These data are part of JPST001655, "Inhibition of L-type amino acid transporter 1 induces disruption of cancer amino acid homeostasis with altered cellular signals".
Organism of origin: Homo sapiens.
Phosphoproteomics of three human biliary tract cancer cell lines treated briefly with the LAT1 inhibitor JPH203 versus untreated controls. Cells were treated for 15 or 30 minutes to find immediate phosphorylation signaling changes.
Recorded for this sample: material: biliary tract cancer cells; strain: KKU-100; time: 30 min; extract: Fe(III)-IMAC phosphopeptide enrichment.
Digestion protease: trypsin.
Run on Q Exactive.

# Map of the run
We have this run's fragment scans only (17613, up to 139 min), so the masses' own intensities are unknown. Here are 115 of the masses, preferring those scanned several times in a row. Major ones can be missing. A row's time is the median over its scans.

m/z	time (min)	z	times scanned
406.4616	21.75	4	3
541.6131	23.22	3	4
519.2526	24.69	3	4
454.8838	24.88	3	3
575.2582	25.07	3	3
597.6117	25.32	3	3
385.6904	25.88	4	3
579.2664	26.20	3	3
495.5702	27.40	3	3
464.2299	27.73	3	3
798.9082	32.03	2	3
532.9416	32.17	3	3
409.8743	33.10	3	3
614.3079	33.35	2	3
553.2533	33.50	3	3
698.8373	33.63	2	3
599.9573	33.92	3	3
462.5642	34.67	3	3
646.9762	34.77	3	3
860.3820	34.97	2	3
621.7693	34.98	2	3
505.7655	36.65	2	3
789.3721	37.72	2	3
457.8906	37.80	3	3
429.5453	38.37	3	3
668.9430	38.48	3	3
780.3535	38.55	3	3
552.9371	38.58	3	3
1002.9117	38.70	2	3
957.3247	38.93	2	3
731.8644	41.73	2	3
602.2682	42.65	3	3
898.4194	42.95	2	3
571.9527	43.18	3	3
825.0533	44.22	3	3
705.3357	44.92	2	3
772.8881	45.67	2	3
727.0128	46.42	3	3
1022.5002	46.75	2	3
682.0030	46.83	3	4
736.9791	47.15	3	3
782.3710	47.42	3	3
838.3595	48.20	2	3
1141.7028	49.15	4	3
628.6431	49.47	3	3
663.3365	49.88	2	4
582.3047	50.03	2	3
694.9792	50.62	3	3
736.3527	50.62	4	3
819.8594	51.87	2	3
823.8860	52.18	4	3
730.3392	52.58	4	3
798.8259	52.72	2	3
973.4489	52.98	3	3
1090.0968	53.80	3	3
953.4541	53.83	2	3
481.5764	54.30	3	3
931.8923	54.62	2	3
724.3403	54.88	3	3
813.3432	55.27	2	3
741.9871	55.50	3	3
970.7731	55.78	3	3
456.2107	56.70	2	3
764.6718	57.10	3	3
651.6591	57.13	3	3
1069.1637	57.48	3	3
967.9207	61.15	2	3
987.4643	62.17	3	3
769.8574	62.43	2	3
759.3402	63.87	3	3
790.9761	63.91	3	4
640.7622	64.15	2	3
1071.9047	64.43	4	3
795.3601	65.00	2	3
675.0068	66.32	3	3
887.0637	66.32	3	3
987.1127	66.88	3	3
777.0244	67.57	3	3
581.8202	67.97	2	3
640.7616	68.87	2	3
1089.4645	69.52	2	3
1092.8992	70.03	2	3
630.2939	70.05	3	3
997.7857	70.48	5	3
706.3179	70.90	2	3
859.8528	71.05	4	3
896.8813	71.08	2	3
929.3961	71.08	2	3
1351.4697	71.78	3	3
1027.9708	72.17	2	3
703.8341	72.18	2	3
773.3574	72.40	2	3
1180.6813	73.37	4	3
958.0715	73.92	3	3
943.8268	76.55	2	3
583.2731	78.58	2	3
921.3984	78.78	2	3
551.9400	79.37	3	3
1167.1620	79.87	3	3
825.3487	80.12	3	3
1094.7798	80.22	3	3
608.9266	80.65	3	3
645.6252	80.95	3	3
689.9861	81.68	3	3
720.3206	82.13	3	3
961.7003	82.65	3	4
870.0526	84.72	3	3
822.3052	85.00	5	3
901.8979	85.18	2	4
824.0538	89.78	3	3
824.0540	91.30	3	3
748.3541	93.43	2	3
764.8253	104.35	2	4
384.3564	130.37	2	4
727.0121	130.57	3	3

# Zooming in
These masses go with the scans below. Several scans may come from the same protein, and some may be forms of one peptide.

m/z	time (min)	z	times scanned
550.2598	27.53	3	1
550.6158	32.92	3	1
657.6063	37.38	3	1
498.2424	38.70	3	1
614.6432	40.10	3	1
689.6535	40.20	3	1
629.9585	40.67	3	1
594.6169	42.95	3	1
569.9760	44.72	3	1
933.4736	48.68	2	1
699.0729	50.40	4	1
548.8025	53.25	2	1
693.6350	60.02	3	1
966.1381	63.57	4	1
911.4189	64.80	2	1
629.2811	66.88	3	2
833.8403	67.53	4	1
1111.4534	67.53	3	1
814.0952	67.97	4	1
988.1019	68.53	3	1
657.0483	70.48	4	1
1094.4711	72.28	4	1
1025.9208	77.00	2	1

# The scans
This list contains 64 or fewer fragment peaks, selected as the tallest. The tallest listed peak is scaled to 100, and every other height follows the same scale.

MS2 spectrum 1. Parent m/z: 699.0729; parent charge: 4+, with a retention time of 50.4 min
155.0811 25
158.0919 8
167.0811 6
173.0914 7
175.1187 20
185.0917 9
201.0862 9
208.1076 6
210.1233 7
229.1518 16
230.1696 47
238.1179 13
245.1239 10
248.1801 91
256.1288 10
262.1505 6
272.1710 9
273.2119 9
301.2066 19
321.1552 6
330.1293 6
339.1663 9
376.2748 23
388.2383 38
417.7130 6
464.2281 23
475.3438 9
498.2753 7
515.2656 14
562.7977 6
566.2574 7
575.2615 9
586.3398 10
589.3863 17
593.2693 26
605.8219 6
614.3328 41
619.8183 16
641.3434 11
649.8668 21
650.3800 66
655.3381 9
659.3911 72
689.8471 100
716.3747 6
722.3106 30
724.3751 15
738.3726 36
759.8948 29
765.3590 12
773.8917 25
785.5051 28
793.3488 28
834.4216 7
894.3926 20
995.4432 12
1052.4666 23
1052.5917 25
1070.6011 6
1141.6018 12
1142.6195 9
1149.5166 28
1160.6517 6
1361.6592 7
Rank 1: (tmt)-ASPEPQRENAS(ph)PAPGTTAEEAMSR [0.99]
Protein: Large proline-rich protein BAG6 (BAG6, P46379)
Peak assignments: PG internal (155.08) | y1-NH3 (158.09) | SP-H2O internal (167.08) | TA internal (173.09) | y1 (175.12) | SP internal (185.09) | AE internal (201.09) | intact tag (230.17) | PGT-H2O internal (238.12) | y2-NH3 (245.12) | PGT internal (256.13) | y2 (262.15) | a1 (273.21) | b1 (301.21) | AEE internal (330.13) | b2 (388.24) | y4 (464.23) | b7++ (498.28) | b8++ (562.80) | y11-H2O++ (566.26) | y11++ (575.26) | a4 (586.34) | y5 (593.27) | b4 (614.33) | b9++ (619.82) | b10++ (655.34) | b11-H3PO4++ (689.85) | y6 (722.31) | b12-H3PO4++ (738.37) | b13-H3PO4++ (773.89) | y7 (793.35) | y8 (894.39) | y9 (995.44) | y10 (1052.47) | y11 (1149.52)

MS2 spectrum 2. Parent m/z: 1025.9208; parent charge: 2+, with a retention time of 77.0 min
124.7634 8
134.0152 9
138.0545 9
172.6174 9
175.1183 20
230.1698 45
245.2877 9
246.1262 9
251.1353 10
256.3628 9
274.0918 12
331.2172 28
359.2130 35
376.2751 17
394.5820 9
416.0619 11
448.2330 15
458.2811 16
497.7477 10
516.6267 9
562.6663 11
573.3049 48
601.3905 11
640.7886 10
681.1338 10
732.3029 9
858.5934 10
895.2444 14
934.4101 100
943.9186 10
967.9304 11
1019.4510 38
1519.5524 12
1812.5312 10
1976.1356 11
Rank 1: (tmt)-EVDFDS(ph)DPMEEC(cam)LR [0.90]
Protein: RNA exonuclease 1 homolog (REXO1, Q8N1G1)
Peak assignments: y1 (175.12) | intact tag (230.17) | a1 (331.22) | b1 (359.21) | y3 (448.23) | b2 (458.28) | b3 (573.30) | y7 (934.41) | b7-H3PO4 (1019.45)

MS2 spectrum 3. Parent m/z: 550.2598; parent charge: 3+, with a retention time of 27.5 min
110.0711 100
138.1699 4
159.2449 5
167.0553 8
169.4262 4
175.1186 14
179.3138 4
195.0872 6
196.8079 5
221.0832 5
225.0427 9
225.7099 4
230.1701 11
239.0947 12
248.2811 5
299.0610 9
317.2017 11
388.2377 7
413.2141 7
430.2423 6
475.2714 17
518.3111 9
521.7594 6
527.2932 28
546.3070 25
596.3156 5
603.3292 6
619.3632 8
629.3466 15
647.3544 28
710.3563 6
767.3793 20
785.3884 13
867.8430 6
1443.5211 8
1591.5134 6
Rank 1: (tmt)-SASATHGGGS(ph)PPGTR [0.99]
Protein: Large proline-rich protein BAG6 (BAG6, P46379)
Peak assignments: immonium H (110.07) | y1 (175.12) | HG internal (195.09) | intact tag (230.17) | b1 (317.20) | b2 (388.24) | y4-NH3 (413.21) | y4 (430.24) | b3 (475.27) | a4 (518.31) | y5 (527.29) | b4 (546.31) | y6-H3PO4 (596.32) | a5 (619.36) | b5-H2O (629.35) | b5 (647.35) | y8-H3PO4 (710.36) | y9-H3PO4 (767.38)

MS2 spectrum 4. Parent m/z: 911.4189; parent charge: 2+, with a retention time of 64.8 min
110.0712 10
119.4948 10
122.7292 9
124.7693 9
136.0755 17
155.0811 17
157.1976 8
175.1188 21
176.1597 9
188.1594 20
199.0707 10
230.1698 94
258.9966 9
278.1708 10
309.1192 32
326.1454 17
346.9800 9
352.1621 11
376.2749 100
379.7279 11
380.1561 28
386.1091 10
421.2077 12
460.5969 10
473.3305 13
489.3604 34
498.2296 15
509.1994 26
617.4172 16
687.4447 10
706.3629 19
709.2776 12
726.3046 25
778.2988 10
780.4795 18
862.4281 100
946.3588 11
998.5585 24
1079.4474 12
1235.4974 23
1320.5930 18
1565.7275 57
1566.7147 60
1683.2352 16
Rank 1: no confident match

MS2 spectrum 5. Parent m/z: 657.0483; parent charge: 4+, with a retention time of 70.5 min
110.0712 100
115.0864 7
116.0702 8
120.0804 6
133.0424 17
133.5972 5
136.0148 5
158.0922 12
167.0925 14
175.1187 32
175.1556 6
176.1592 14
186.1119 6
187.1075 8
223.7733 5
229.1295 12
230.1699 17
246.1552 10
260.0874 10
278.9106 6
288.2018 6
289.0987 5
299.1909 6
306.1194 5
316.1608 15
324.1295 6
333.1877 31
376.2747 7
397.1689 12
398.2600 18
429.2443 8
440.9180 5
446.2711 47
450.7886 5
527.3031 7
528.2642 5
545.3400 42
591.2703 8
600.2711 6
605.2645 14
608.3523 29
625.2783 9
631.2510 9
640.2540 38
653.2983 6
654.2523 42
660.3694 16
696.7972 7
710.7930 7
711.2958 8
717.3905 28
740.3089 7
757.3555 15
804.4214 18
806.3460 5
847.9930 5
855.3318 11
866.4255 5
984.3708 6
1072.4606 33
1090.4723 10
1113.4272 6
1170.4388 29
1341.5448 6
Rank 1: (tmt)-S(ph)VEDDEEGHLIC(cam)QSGDVLSAR [0.99]
Protein: Dual specificity protein kinase CLK1 (CLK1, P49759)
Peak assignments: immonium H (110.07) | immonium C(cam) (133.04) | y1-NH3 (158.09) | y1 (175.12) | y2-NH3 (229.13) | intact tag (230.17) | y2 (246.16) | SGD internal (260.09) | C(cam)Q internal (289.10) | EGH-H2O internal (306.12) | y3-NH3 (316.16) | EGH internal (324.13) | y3 (333.19) | b1 (397.17) | b2-H3PO4 (398.26) | y4-NH3 (429.24) | y4 (446.27) | b3-H3PO4 (527.30) | y5 (545.34) | b9-H3PO4++ (605.26) | b3 (625.28) | b9++ (654.25) | y6 (660.37) | b10++ (710.79) | b10++ 13C (711.30) | y7 (717.39) | b4 (740.31) | b5-H3PO4 (757.36) | y8 (804.42) | b5 (855.33) | b6 (984.37) | b8-H3PO4 (1072.46) | b7 (1113.43) | b8 (1170.44)

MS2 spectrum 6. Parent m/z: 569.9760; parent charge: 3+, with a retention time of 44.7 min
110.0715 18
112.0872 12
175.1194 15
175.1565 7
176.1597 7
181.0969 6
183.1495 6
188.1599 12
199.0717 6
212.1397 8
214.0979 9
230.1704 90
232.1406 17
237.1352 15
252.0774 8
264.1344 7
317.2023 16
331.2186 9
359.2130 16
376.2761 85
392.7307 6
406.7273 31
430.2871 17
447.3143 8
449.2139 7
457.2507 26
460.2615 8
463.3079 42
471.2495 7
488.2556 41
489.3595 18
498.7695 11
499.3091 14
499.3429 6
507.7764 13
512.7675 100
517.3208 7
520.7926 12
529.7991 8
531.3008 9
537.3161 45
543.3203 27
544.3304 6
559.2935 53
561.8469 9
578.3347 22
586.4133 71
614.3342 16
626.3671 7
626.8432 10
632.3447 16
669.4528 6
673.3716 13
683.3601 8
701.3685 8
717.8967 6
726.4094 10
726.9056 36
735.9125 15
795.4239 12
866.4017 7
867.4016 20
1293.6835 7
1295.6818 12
Rank 1: (tmt)-EEAPRET(ph)PIK(tmt) [0.99]
Protein: Terminal uridylyltransferase 7 (TUT7, Q5VYS8)
Peak assignments: immonium R-NH3 (112.09) | intact tag (230.17) | a1 (331.22) | b1 (359.21) | y1 (376.28) | b5++ (406.73) | a2 (460.26) | b6++ (471.25) | b2 (488.26) | y2 (489.36) | b7-H3PO4++ (512.77) | a3 (531.30) | prec-H3PO4+++ (537.32) | b3 (559.29) | y8-H3PO4++ (561.85) | y3 (586.41) | y9-H3PO4++ (626.37) | y4-H3PO4 (669.45) | b5-NH3 (795.42)

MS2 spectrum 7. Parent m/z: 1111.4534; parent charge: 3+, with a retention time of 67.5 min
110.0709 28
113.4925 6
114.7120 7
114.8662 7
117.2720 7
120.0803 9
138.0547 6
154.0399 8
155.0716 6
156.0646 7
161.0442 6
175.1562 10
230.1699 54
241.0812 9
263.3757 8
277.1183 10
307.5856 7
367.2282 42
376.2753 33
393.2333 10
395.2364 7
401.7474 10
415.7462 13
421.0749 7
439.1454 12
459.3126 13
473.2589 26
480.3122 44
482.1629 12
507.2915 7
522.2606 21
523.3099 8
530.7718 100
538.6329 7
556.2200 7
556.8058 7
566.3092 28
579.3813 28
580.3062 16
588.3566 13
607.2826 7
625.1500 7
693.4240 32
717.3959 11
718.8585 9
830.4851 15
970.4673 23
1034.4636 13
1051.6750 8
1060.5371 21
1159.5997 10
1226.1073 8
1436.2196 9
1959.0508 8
Rank 1: (tmt)-HIVNHDDVFEES(ph)EELS(ph)S(ph)DEEM(ox)K(tmt) [0.70]
Protein: Erbin (ERBIN, Q96RT1), if the peptide is right
Peak assignments: immonium H (110.07) | immonium F (120.08) | intact tag (230.17) | FE internal (277.12) | b1 (367.23) | y1 (376.28) | b5++ (415.75) | y2-CH4SO (459.31) | b6++ (473.26) | b2 (480.31) | NHDD internal (482.16) | b7-NH3++ (522.26) | y2 (523.31) | b7++ (530.77) | b3 (579.38) | b8++ (580.31) | y3-CH4SO (588.36) | b4 (693.42) | y4-CH4SO (717.40) | b5 (830.49) | b7 (1060.54) | b8 (1159.60)

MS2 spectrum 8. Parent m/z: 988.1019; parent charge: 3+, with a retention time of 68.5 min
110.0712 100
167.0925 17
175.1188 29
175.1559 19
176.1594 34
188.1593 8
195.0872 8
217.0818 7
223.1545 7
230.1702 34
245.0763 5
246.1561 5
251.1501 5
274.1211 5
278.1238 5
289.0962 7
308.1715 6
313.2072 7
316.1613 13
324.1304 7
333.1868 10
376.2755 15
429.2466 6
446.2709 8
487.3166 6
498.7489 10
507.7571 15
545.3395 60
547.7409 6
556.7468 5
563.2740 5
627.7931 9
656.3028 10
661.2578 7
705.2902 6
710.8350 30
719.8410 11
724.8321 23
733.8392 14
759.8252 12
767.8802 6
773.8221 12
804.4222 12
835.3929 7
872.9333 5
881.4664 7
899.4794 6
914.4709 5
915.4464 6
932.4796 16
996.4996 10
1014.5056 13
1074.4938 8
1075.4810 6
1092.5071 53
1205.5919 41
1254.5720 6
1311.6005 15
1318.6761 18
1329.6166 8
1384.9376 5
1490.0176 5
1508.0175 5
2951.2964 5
Relative to scan 5, this peptide measures about 337.12 Da heavier. The peaks in common include that scan's y1, y2, y3, y4, y5 and y8.
Rank 1: (tmt)-T(ph)RS(ph)VEDDEEGHLIC(cam)QSGDVLSAR [0.99]
Protein: Dual specificity protein kinase CLK1 (CLK1, P49759)
Peak assignments: immonium H (110.07) | GH-CO internal (167.09) | y1 (175.12) | GH internal (195.09) | ED-CO internal (217.08) | HL-CO internal (223.15) | intact tag (230.17) | ED internal (245.08) | y2 (246.16) | HL internal (251.15) | IC(cam) internal (274.12) | C(cam)Q internal (289.10) | GHL internal (308.17) | y3-NH3 (316.16) | EGH internal (324.13) | y3 (333.19) | y4-NH3 (429.25) | y4 (446.27) | y5 (545.34) | b7-H3PO4++ (547.74) | b10-H3PO4++ (705.29) | b11-H3PO4++ (773.82) | y8 (804.42) | y9-H2O (914.47) | y9-NH3 (915.45) | y9 (932.48) | y10-H2O (1074.49) | y10-NH3 (1075.48) | y10 (1092.51) | y11 (1205.59) | y12 (1318.68)

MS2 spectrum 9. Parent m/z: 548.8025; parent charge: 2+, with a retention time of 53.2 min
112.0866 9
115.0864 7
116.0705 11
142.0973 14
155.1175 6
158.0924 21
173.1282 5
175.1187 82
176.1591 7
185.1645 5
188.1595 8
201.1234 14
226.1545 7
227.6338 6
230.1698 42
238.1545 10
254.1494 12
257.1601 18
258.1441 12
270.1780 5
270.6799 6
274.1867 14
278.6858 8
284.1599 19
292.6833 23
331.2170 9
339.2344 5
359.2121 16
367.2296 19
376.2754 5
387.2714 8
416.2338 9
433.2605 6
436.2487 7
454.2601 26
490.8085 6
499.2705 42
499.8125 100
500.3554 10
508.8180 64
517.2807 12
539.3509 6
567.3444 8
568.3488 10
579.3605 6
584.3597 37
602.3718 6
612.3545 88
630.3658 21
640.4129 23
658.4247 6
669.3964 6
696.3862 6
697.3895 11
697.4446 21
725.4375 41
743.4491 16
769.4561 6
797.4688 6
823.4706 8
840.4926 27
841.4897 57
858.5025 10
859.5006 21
Rank 1: (tmt)-EGT(ph)LIVR [0.99]
Protein: Mitogen-activated protein kinase kinase kinase kinase 4 (MAP4K4, O95819) (or a close relative)
Peak assignments: immonium R-NH3 (112.09) | y1-NH3 (158.09) | y1 (175.12) | intact tag (230.17) | y2-NH3 (257.16) | y2 (274.19) | a1 (331.22) | b1 (359.21) | y3 (387.27) | b2 (416.23) | b3-H3PO4 (499.27) | prec-H3PO4++ (499.81) | y4 (500.36) | b4-H3PO4 (612.35) | y6-H3PO4 (640.41) | b5-H3PO4 (725.44)

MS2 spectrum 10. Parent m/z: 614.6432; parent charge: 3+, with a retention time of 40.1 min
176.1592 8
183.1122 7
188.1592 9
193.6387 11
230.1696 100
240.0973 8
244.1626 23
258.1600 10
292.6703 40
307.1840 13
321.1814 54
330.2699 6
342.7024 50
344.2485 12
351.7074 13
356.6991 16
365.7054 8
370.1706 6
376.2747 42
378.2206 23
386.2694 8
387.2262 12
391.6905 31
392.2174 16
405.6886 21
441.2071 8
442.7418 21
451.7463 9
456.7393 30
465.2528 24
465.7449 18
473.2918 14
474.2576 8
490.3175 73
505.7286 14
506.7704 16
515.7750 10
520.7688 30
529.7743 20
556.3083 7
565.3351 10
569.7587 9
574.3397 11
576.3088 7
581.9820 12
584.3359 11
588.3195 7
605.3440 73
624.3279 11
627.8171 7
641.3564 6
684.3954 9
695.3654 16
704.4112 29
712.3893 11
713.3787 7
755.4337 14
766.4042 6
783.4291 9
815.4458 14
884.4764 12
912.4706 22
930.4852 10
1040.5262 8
Rank 1: (tmt)-RES(ph)GAAEQVDNK(tmt) [0.99]
Protein: Rabankyrin-5 (ANKFY1, Q9P2R3)
Peak assignments: b1++ (193.64) | intact tag (230.17) | b2++ (258.16) | b3-H3PO4++ (292.67) | b4-H3PO4++ (321.18) | b5-H3PO4++ (356.70) | b4++ (370.17) | y1 (376.27) | b1 (386.27) | b6-H3PO4++ (392.22) | b5++ (405.69) | b6++ (441.21) | b7-H3PO4++ (456.74) | y2-NH3 (473.29) | y2 (490.32) | b7++ (505.73) | b8-H3PO4++ (520.77) | b8++ (569.76) | prec-H3PO4+++ (581.98) | b3-H3PO4 (584.34) | y3-NH3 (588.32) | y3 (605.34) | b10-H3PO4++ (627.82) | b4-H3PO4 (641.36) | y4 (704.41) | b5-H3PO4 (712.39) | b6-H3PO4 (783.43) | y5-NH3 (815.45) | b7-H3PO4 (912.47) | b8-H3PO4 (1040.53)

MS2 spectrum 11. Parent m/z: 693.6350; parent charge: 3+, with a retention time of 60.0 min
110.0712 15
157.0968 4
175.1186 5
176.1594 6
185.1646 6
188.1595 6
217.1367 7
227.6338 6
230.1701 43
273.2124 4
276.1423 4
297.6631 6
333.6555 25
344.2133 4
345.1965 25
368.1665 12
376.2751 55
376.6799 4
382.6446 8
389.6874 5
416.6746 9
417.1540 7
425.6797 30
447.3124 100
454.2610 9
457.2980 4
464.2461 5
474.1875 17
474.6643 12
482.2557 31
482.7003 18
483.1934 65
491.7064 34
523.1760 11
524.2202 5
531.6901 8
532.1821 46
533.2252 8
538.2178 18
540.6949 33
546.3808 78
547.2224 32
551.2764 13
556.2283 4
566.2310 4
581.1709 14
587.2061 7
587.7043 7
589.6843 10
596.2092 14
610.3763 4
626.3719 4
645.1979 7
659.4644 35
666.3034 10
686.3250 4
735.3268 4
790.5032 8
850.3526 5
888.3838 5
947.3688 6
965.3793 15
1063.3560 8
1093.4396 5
Rank 1: (tmt)-DHS(ph)DS(ph)DDQMLVAK(tmt) [0.99]
Protein: G patch domain-containing protein 2 (GPATCH2, Q9NW75)
Peak assignments: immonium H (110.07) | intact tag (230.17) | b3-H3PO4++ (276.14) | b4-H3PO4++ (333.66) | b1 (345.20) | y1 (376.28) | b4++ (382.64) | b5-H3PO4++ (417.15) | y2 (447.31) | a2 (454.26) | b2-H2O (464.25) | b6-H3PO4++ (474.66) | b2 (482.26) | b7-H3PO4++ (532.18) | y3 (546.38) | b3-H3PO4 (551.28) | b7++ (581.17) | b8-H3PO4++ (596.21) | b8++ (645.20) | y4 (659.46) | b4-H3PO4 (666.30) | y5 (790.50) | b7-H3PO4 (1063.36)

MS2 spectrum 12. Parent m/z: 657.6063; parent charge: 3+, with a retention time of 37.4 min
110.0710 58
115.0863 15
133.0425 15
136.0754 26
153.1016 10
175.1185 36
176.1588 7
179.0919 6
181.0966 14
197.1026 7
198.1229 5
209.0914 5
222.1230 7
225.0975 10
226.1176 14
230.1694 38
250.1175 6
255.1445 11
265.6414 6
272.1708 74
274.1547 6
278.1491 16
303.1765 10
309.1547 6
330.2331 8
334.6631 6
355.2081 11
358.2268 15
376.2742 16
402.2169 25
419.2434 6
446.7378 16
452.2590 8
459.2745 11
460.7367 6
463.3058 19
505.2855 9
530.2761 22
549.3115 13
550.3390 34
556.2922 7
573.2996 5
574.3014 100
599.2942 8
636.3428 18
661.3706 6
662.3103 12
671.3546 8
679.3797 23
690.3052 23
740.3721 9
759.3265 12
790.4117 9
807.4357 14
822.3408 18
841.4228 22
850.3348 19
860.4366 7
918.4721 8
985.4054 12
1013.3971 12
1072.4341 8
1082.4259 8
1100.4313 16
Rank 1: (tmt)-GDQC(cam)C(cam)YSHSPPT(ph)PR [0.98]
Protein: tRNA (guanine(26)-N(2))-dimethyltransferase (TRMT1, Q9NXH9)
Peak assignments: immonium H (110.07) | immonium C(cam) (133.04) | immonium Y (136.08) | y1 (175.12) | intact tag (230.17) | y2-NH3 (255.14) | y2 (272.17) | y3-H3PO4 (355.21) | b2 (402.22) | y4-H3PO4 (452.26) | b3 (530.28) | y5-H3PO4 (549.31) | y6-H3PO4 (636.34) | a4 (662.31) | b4 (690.31) | a5 (822.34) | b5 (850.33) | y8-H3PO4 (860.44) | a6 (985.41) | b6 (1013.40) | a7 (1072.43) | b7-H2O (1082.43) | b7 (1100.43)

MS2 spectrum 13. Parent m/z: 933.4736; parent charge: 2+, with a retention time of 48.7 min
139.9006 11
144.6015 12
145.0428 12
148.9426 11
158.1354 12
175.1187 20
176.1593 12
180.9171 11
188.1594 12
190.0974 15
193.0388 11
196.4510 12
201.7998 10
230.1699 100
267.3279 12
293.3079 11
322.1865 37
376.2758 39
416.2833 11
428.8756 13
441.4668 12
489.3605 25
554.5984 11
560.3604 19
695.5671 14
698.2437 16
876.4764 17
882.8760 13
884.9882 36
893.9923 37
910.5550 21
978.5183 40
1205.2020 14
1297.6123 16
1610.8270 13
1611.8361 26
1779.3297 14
Rank 1: unassigned

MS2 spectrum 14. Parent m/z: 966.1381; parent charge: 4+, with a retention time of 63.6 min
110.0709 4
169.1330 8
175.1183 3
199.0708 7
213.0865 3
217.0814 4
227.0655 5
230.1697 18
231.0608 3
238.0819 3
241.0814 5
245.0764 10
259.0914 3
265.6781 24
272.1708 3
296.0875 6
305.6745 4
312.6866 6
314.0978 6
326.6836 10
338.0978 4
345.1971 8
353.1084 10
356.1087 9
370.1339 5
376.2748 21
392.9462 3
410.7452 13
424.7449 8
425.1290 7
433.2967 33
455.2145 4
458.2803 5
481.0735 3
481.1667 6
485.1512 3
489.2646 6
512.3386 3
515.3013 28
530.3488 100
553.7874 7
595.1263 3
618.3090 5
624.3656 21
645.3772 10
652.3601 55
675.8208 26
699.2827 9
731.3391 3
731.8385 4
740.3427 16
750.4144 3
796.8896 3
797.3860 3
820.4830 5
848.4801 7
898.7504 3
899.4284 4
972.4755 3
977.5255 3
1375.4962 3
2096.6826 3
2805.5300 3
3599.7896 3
Rank 1: (tmt)-DLGHPVEEEDELES(ph)GDQEDEDDES(ph)EDPGK(tmt) [0.99]
Protein: General vesicular transport factor p115 (USO1, O60763)
Peak assignments: immonium H (110.07) | DP internal (213.09) | ED-CO internal (217.08) | ED-H2O internal (227.07) | intact tag (230.17) | DD internal (231.06) | EE-H2O internal (241.08) | ED internal (245.08) | EE internal (259.09) | y3++ (265.68) | b4++ (326.68) | b1 (345.20) | y1 (376.27) | b6++ (424.74) | y2 (433.30) | PVEE internal (455.21) | b2 (458.28) | b7++ (489.26) | y3-H2O (512.34) | b3 (515.30) | y3 (530.35) | b8++ (553.79) | b9++ (618.31) | a4 (624.37) | y4 (645.38) | b4 (652.36) | b10++ (675.82) | PVEEED internal (699.28) | b11-H2O++ (731.34) | b11-H2O++ 13C (731.84) | b11++ (740.34) | b12++ (796.89) | b12++ 13C (797.39) | a6 (820.48) | b6 (848.48) | y7-H3PO4 (972.48) | b7 (977.53)

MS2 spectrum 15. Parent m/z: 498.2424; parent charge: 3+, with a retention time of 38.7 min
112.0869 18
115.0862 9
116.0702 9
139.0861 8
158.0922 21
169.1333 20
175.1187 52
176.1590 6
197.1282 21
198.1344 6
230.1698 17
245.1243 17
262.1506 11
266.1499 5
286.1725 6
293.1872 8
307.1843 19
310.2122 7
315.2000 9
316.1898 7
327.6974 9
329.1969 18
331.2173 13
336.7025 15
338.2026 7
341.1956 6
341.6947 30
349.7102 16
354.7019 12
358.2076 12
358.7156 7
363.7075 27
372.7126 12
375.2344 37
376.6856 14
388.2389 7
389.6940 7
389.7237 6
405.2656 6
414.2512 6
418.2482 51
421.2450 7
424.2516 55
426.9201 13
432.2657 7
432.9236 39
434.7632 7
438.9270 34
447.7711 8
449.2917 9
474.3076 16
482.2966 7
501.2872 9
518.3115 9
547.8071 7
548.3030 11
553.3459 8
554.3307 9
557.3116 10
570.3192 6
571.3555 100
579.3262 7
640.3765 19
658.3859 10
Rank 1: (tmt)-TTS(ph)RS(ph)PVLSR [0.90]; or (tmt)-TT(ph)SRS(ph)PVLSR [0.10]
Too few site-determining ions to place the modification firmly.
Protein: Mitogen-activated protein kinase kinase kinase kinase 4 (MAP4K4, O95819)
Peak assignments for the leading candidate: immonium R-NH3 (112.09) | y1-NH3 (158.09) | y1 (175.12) | intact tag (230.17) | y2-NH3 (245.12) | y2 (262.15) | PVL internal (310.21) | b4-H3PO4++ (329.20) | b1 (331.22) | y3-NH3 (358.21) | y3 (375.23) | b2-H2O (414.25) | b2 (432.27) | y4 (474.31) | b3-H3PO4 (501.29) | y5-H2O (553.35) | y5-NH3 (554.33) | y5 (571.36) | y6-H3PO4 (640.38)

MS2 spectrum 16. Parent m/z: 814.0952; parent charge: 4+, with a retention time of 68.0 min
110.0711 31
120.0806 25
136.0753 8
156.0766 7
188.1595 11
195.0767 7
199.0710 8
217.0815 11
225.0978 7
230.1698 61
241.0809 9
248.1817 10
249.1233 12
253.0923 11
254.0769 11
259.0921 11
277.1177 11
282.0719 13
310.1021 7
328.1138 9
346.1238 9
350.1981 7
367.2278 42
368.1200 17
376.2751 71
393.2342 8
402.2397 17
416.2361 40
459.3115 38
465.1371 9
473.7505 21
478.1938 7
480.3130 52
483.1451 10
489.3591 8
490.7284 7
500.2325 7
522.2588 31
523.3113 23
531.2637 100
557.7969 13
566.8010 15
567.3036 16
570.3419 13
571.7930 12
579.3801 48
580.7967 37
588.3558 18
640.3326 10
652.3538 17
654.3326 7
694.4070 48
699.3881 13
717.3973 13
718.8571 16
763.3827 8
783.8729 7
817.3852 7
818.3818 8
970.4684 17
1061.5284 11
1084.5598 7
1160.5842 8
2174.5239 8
Rank 1: (tmt)-HIVN(deam)HDDVFEES(ph)EELS(ph)SDEEM(ox)K(tmt) [0.90]
Protein: Erbin (ERBIN, Q96RT1)
Peak assignments: immonium H (110.07) | immonium F (120.08) | N(deam)H-CO internal (225.10) | intact tag (230.17) | EE-H2O internal (241.08) | FE-CO internal (249.12) | N(deam)H internal (253.09) | EE internal (259.09) | FE internal (277.12) | b1 (367.23) | N(deam)HD internal (368.12) | y1 (376.28) | b5++ (416.24) | y2-CH4SO (459.31) | b6++ (473.75) | b2 (480.31) | N(deam)HDD internal (483.15) | b7-H2O++ (522.26) | y2 (523.31) | b7++ (531.26) | b8-H2O++ (571.79) | b3 (579.38) | b8++ (580.80) | y3-CH4SO (588.36) | y3 (652.35) | b9++ (654.33) | b4 (694.41) | y4-CH4SO (717.40) | b10++ (718.86) | y4-H2O (763.38) | b7 (1061.53) | b8 (1160.58)

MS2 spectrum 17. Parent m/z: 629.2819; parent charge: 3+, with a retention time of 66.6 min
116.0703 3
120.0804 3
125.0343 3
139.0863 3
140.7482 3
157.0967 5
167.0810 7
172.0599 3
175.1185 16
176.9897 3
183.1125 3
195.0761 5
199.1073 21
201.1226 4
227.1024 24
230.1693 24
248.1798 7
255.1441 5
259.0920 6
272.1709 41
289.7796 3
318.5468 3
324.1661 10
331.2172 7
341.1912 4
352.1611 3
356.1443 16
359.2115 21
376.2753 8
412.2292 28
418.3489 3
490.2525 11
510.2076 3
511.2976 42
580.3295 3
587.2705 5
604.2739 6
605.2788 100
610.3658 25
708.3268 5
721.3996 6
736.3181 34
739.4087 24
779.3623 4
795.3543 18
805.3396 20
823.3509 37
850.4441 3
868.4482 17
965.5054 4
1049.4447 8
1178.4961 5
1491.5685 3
Rank 1: (tmt)-EMDMSPEEVVAS(ph)PR [0.99]
Protein: E3 ubiquitin-protein ligase TRIM32 (TRIM32, Q13049)
Peak assignments: y1 (175.12) | PE-CO internal (199.11) | PE internal (227.10) | intact tag (230.17) | y2-NH3 (255.14) | EE internal (259.09) | y2 (272.17) | a1 (331.22) | y3-H3PO4 (341.19) | PEE internal (356.14) | b1 (359.21) | y4-H3PO4 (412.23) | b2 (490.25) | y4 (510.21) | y5-H3PO4 (511.30) | b3-H2O (587.27) | b3 (605.28) | y6-H3PO4 (610.37) | a4 (708.33) | b4 (736.32) | y7-H3PO4 (739.41) | a5 (795.35) | b5-H2O (805.34) | b5 (823.35) | y8-H3PO4 (868.45) | y9-H3PO4 (965.51) | b7 (1049.44) | b8 (1178.50)

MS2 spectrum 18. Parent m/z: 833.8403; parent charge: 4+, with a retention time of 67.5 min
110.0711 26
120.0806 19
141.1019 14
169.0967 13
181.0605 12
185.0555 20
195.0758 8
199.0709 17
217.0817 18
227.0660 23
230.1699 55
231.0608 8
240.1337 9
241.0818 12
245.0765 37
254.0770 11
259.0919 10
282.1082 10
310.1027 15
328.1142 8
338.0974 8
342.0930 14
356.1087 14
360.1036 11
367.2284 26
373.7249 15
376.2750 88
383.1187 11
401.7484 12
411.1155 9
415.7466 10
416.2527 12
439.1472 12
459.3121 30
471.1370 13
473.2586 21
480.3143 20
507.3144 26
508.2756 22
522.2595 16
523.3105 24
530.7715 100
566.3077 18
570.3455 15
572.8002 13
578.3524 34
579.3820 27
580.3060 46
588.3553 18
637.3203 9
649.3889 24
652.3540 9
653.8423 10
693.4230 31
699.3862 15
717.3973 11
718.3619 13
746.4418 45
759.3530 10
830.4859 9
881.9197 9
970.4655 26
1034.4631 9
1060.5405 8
Compared with scan 16, the neutral mass is about 78.98 Da heavier. The peaks in common include scan 16's b1, b2, b3, y1, y2 and y3.
Rank 1: (tmt)-HIVNHDDVFEES(ph)EELS(ph)S(ph)DEEM(ox)K(tmt) [0.95]
Protein: Erbin (ERBIN, Q96RT1)
Peak assignments: immonium H (110.07) | immonium F (120.08) | DE-CO internal (217.08) | DE-H2O internal (227.07) | intact tag (230.17) | DD internal (231.06) | EE-H2O internal (241.08) | DE internal (245.08) | EE internal (259.09) | b1 (367.23) | y1 (376.28) | b5++ (415.75) | y2-CH4SO (459.31) | b6++ (473.26) | b2 (480.31) | b11+++ (522.26) | y2 (523.31) | b7++ (530.77) | b3 (579.38) | b8++ (580.31) | y3-CH4SO (588.36) | y3 (652.35) | b9++ (653.84) | b4 (693.42) | y4-CH4SO (717.40) | b10++ (718.36) | b5 (830.49) | b13-H3PO4++ (881.92) | b7 (1060.54)

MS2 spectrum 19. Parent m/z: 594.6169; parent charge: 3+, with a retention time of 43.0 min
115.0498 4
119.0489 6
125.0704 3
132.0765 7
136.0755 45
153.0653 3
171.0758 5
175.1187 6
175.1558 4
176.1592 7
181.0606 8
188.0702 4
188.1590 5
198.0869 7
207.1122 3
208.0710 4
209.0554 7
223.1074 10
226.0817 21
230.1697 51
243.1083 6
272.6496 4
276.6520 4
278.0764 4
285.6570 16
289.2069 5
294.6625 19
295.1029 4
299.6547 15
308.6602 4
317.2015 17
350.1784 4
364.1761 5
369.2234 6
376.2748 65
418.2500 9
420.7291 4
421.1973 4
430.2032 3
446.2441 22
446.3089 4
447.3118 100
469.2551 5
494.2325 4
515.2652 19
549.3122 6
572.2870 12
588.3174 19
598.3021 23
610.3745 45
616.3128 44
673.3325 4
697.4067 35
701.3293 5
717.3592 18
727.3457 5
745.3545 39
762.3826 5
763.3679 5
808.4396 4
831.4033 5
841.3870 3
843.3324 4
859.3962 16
Rank 1: (tmt)-SES(ph)TENQSYAK(tmt) [0.85]; or (tmt)-SEST(ph)ENQSYAK(tmt) [0.15]
Too few site-determining ions to place the modification firmly.
Protein: Erbin (ERBIN, Q96RT1)
Peak assignments for the leading candidate: immonium Y (136.08) | intact tag (230.17) | NQ internal (243.11) | a1 (289.21) | b1 (317.20) | y1 (376.27) | a2 (418.25) | b2 (446.24) | y2 (447.31) | b3-H3PO4 (515.27) | y3 (610.37) | b4-H3PO4 (616.31) | y4 (697.41) | b5-H3PO4 (745.35) | y5-NH3 (808.44) | b5 (843.33) | b6-H3PO4 (859.40)

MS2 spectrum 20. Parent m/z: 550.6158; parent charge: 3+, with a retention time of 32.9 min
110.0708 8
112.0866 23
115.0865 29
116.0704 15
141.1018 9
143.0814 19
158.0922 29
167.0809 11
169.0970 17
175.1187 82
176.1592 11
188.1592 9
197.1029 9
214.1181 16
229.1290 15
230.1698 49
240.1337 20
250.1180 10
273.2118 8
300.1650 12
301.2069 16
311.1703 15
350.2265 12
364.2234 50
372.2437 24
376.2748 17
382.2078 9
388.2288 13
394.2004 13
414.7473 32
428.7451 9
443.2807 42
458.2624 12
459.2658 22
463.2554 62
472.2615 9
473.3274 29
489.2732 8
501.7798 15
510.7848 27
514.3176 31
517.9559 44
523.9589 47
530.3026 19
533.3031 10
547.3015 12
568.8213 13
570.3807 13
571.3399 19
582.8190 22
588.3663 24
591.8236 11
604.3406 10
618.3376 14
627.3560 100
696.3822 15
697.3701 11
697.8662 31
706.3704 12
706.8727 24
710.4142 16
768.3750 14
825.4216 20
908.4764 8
Rank 1: (tmt)-AAAAGRES(ph)PAAAAAR [0.99]
Protein: EP300-interacting inhibitor of differentiation 2 (EID2, Q8N6I1)
Peak assignments: immonium R-NH3 (112.09) | AA-CO internal (115.09) | PA-CO internal (141.10) | AA internal (143.08) | y1-NH3 (158.09) | PA internal (169.10) | y1 (175.12) | AAA internal (214.12) | y2-NH3 (229.13) | intact tag (230.17) | PAA internal (240.13) | a1 (273.21) | y3-NH3 (300.17) | b1 (301.21) | PAAA internal (311.17) | b6++ (364.22) | b2 (372.24) | PAAAA internal (382.21) | y4 (388.23) | b7++ (428.75) | b3 (443.28) | y5 (459.27) | b8-H3PO4++ (463.26) | b4 (514.32) | prec-H3PO4+++ (517.96) | y6 (530.30) | b10-H3PO4++ (547.30) | b5 (571.34) | b11-H3PO4++ (582.82) | b12-H3PO4++ (618.34) | y7 (627.36) | y8-H3PO4 (696.38) | b6-NH3 (710.41) | y9-H3PO4 (825.42)

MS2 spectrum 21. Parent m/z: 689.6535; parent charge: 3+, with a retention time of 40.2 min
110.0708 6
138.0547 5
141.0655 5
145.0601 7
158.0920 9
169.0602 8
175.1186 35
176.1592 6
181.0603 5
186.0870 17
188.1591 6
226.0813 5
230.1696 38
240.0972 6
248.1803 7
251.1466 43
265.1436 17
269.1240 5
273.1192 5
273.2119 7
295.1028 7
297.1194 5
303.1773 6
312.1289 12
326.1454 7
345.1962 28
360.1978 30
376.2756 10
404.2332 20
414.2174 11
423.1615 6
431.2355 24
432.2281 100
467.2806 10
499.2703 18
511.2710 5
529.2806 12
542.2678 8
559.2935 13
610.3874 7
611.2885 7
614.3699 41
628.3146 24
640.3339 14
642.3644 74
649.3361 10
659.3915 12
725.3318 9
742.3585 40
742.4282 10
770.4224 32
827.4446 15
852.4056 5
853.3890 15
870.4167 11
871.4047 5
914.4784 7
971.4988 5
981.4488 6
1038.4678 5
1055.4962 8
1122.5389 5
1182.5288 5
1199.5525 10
Rank 1: (tmt)-DSPLQGSGQQNS(ph)QAGQR [0.99]
Protein: Mitogen-activated protein kinase kinase kinase kinase 4 (MAP4K4, O95819)
Peak assignments: GS internal (145.06) | y1-NH3 (158.09) | y1 (175.12) | QG internal (186.09) | intact tag (230.17) | QGS internal (273.12) | y2 (303.18) | b1 (345.20) | y3 (360.20) | a2 (404.23) | b2-H2O (414.22) | y4 (431.24) | b2 (432.23) | b3-H2O (511.27) | b3 (529.28) | y5-NH3 (542.27) | y5 (559.29) | a4 (614.37) | y6-H3PO4 (628.31) | b4 (642.36) | y7-H3PO4 (742.36) | a5 (742.43) | b5 (770.42) | b6 (827.44) | y8-H3PO4 (870.42) | b7 (914.48) | b8 (971.50) | y10-H3PO4 (1055.50) | y12-H3PO4 (1199.55)

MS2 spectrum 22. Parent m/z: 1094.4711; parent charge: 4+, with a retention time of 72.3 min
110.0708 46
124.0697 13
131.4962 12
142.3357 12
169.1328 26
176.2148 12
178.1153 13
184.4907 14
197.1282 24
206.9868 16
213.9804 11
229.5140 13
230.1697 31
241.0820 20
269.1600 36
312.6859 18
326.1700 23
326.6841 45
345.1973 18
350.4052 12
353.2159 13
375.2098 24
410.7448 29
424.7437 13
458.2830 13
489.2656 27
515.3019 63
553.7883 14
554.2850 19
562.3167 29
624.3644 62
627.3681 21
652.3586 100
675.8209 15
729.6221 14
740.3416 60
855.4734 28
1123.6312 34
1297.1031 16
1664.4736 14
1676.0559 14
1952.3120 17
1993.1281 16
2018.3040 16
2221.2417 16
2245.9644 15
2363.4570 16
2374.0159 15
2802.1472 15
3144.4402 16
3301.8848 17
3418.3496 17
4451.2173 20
Rank 1: (tmt)-DLGHPVEEEDELES(ph)GDQEDEDDESEDPGK(tmt)DLDHI [0.45]; or (tmt)-DLGHPVEEEDELESGDQEDEDDES(ph)EDPGK(tmt)DLDHI [0.45]
Too few site-determining ions to place the modification firmly.
Protein: General vesicular transport factor p115 (USO1, O60763)
Peak assignments for the leading candidate: immonium H (110.07) | PV-CO internal (169.13) | PV internal (197.13) | intact tag (230.17) | y2 (269.16) | PVE internal (326.17) | b4++ (326.68) | b1 (345.20) | b5++ (375.21) | b6++ (424.74) | b2 (458.28) | b7++ (489.27) | b3 (515.30) | b8++ (553.79) | b8++ 13C (554.29) | y8++ (562.32) | a4 (624.36) | DPGK(tmt) internal (627.37) | b4 (652.36) | b10++ (675.82) | b11++ (740.34) | PGK(tmt)DLD internal (855.47) | y8 (1123.63)

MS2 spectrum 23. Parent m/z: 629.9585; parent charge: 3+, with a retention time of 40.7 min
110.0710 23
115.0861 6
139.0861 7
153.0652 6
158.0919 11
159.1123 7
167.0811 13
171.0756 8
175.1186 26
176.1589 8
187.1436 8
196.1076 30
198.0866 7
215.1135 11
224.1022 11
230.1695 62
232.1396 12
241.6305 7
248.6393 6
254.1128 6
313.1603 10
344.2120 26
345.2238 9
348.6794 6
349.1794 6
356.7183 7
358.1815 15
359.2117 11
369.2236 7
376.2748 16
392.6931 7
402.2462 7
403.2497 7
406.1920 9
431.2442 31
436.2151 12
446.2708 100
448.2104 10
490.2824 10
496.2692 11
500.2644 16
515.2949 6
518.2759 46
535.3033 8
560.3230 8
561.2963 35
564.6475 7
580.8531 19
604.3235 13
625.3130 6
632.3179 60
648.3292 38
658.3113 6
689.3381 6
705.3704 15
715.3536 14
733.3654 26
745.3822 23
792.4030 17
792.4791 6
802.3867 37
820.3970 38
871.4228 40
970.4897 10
Rank 1: (tmt)-EHEADTANMS(ph)DK(tmt) at M+2 [0.40]; or (tmt)-EHEADT(ph)ANMSDK(tmt) at M+2 [0.05]
Too few site-determining ions to place the modification firmly.
Protein: N-alpha-acetyltransferase 15, NatA auxiliary subunit (NAA15, Q9BXJ9), if the peptide is right
Peak assignments for the leading candidate: immonium H (110.07) | intact tag (230.17) | b2++ (248.64) | b3++ (313.16) | b4++ (348.68) | b4++ 13C (349.18) | b1 (359.21) | y1 (376.27) | b5++ (406.19) | b2 (496.27) | y3-H3PO4 (560.32) | b3 (625.31)

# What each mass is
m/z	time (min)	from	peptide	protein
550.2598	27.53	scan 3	(tmt)-SASATHGGGS(ph)PPGTR	BAG6
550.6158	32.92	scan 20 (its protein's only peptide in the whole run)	(tmt)-AAAAGRES(ph)PAAAAAR	EID2 (rests on one peptide)
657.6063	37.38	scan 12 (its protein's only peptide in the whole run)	(tmt)-GDQC(cam)C(cam)YSHSPPT(ph)PR	TRMT1 (rests on one peptide)
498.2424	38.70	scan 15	(tmt)-TTS(ph)RS(ph)PVLSR (site uncertain)	MAP4K4
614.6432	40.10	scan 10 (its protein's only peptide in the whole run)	(tmt)-RES(ph)GAAEQVDNK(tmt)	ANKFY1 (rests on one peptide)
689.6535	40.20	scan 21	(tmt)-DSPLQGSGQQNS(ph)QAGQR	MAP4K4
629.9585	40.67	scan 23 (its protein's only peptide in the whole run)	(tmt)-EHEADTANMS(ph)DK(tmt) at M+2 (only a guess)	NAA15, if the peptide is right (rests on one peptide)
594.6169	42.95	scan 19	(tmt)-SES(ph)TENQSYAK(tmt) (site uncertain)	ERBIN
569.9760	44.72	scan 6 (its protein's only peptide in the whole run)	(tmt)-EEAPRET(ph)PIK(tmt)	TUT7 (rests on one peptide)
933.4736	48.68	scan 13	not assigned	-
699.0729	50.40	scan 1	(tmt)-ASPEPQRENAS(ph)PAPGTTAEEAMSR	BAG6
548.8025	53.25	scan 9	(tmt)-EGT(ph)LIVR	MAP4K4 (or a close relative)
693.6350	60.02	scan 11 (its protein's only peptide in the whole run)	(tmt)-DHS(ph)DS(ph)DDQMLVAK(tmt)	GPATCH2 (rests on one peptide)
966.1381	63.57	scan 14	(tmt)-DLGHPVEEEDELES(ph)GDQEDEDDES(ph)EDPGK(tmt)	USO1
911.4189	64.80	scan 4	not assigned	-
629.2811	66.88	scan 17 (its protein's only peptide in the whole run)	(tmt)-EMDMSPEEVVAS(ph)PR	TRIM32 (rests on one peptide)
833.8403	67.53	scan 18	(tmt)-HIVNHDDVFEES(ph)EELS(ph)S(ph)DEEM(ox)K(tmt)	ERBIN
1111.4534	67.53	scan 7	(tmt)-HIVNHDDVFEES(ph)EELS(ph)S(ph)DEEM(ox)K(tmt) (uncertain)	ERBIN, if the peptide is right
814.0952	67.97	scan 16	(tmt)-HIVN(deam)HDDVFEES(ph)EELS(ph)SDEEM(ox)K(tmt)	ERBIN
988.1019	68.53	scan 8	(tmt)-T(ph)RS(ph)VEDDEEGHLIC(cam)QSGDVLSAR	CLK1
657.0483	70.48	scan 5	(tmt)-S(ph)VEDDEEGHLIC(cam)QSGDVLSAR	CLK1
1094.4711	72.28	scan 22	(tmt)-DLGHPVEEEDELES(ph)GDQEDEDDESEDPGK(tmt)DLDHI (site uncertain)	USO1
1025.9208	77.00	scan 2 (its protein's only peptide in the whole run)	(tmt)-EVDFDS(ph)DPMEEC(cam)LR	REXO1 (rests on one peptide)

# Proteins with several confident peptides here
- Scans 1 and 3: 2 peptides of Large proline-rich protein BAG6 (BAG6, P46379). These scans cover residues 104-118 and 963-986 of its 1132 residues.
- Scans 5 and 8: 2 peptides of Dual specificity protein kinase CLK1 (CLK1, P49759). These scans cover residues 138-160 of its 484 residues.
- Scans 9, 15 and 21: 3 peptides of Mitogen-activated protein kinase kinase kinase kinase 4 (MAP4K4, O95819). These scans cover residues 627-636, 638-654 and 832-838 of its 1239 residues. 1 of the peptides could also come from a close relative.
- Scans 14 and 22: 2 peptides of General vesicular transport factor p115 (USO1, O60763). These scans cover residues 929-962 of its 962 residues.
- Scans 16, 18 and 19: 2 peptides of Erbin (ERBIN, Q96RT1). These scans cover residues 587-608 and 1013-1023 of its 1412 residues. Scan 7 may belong here too.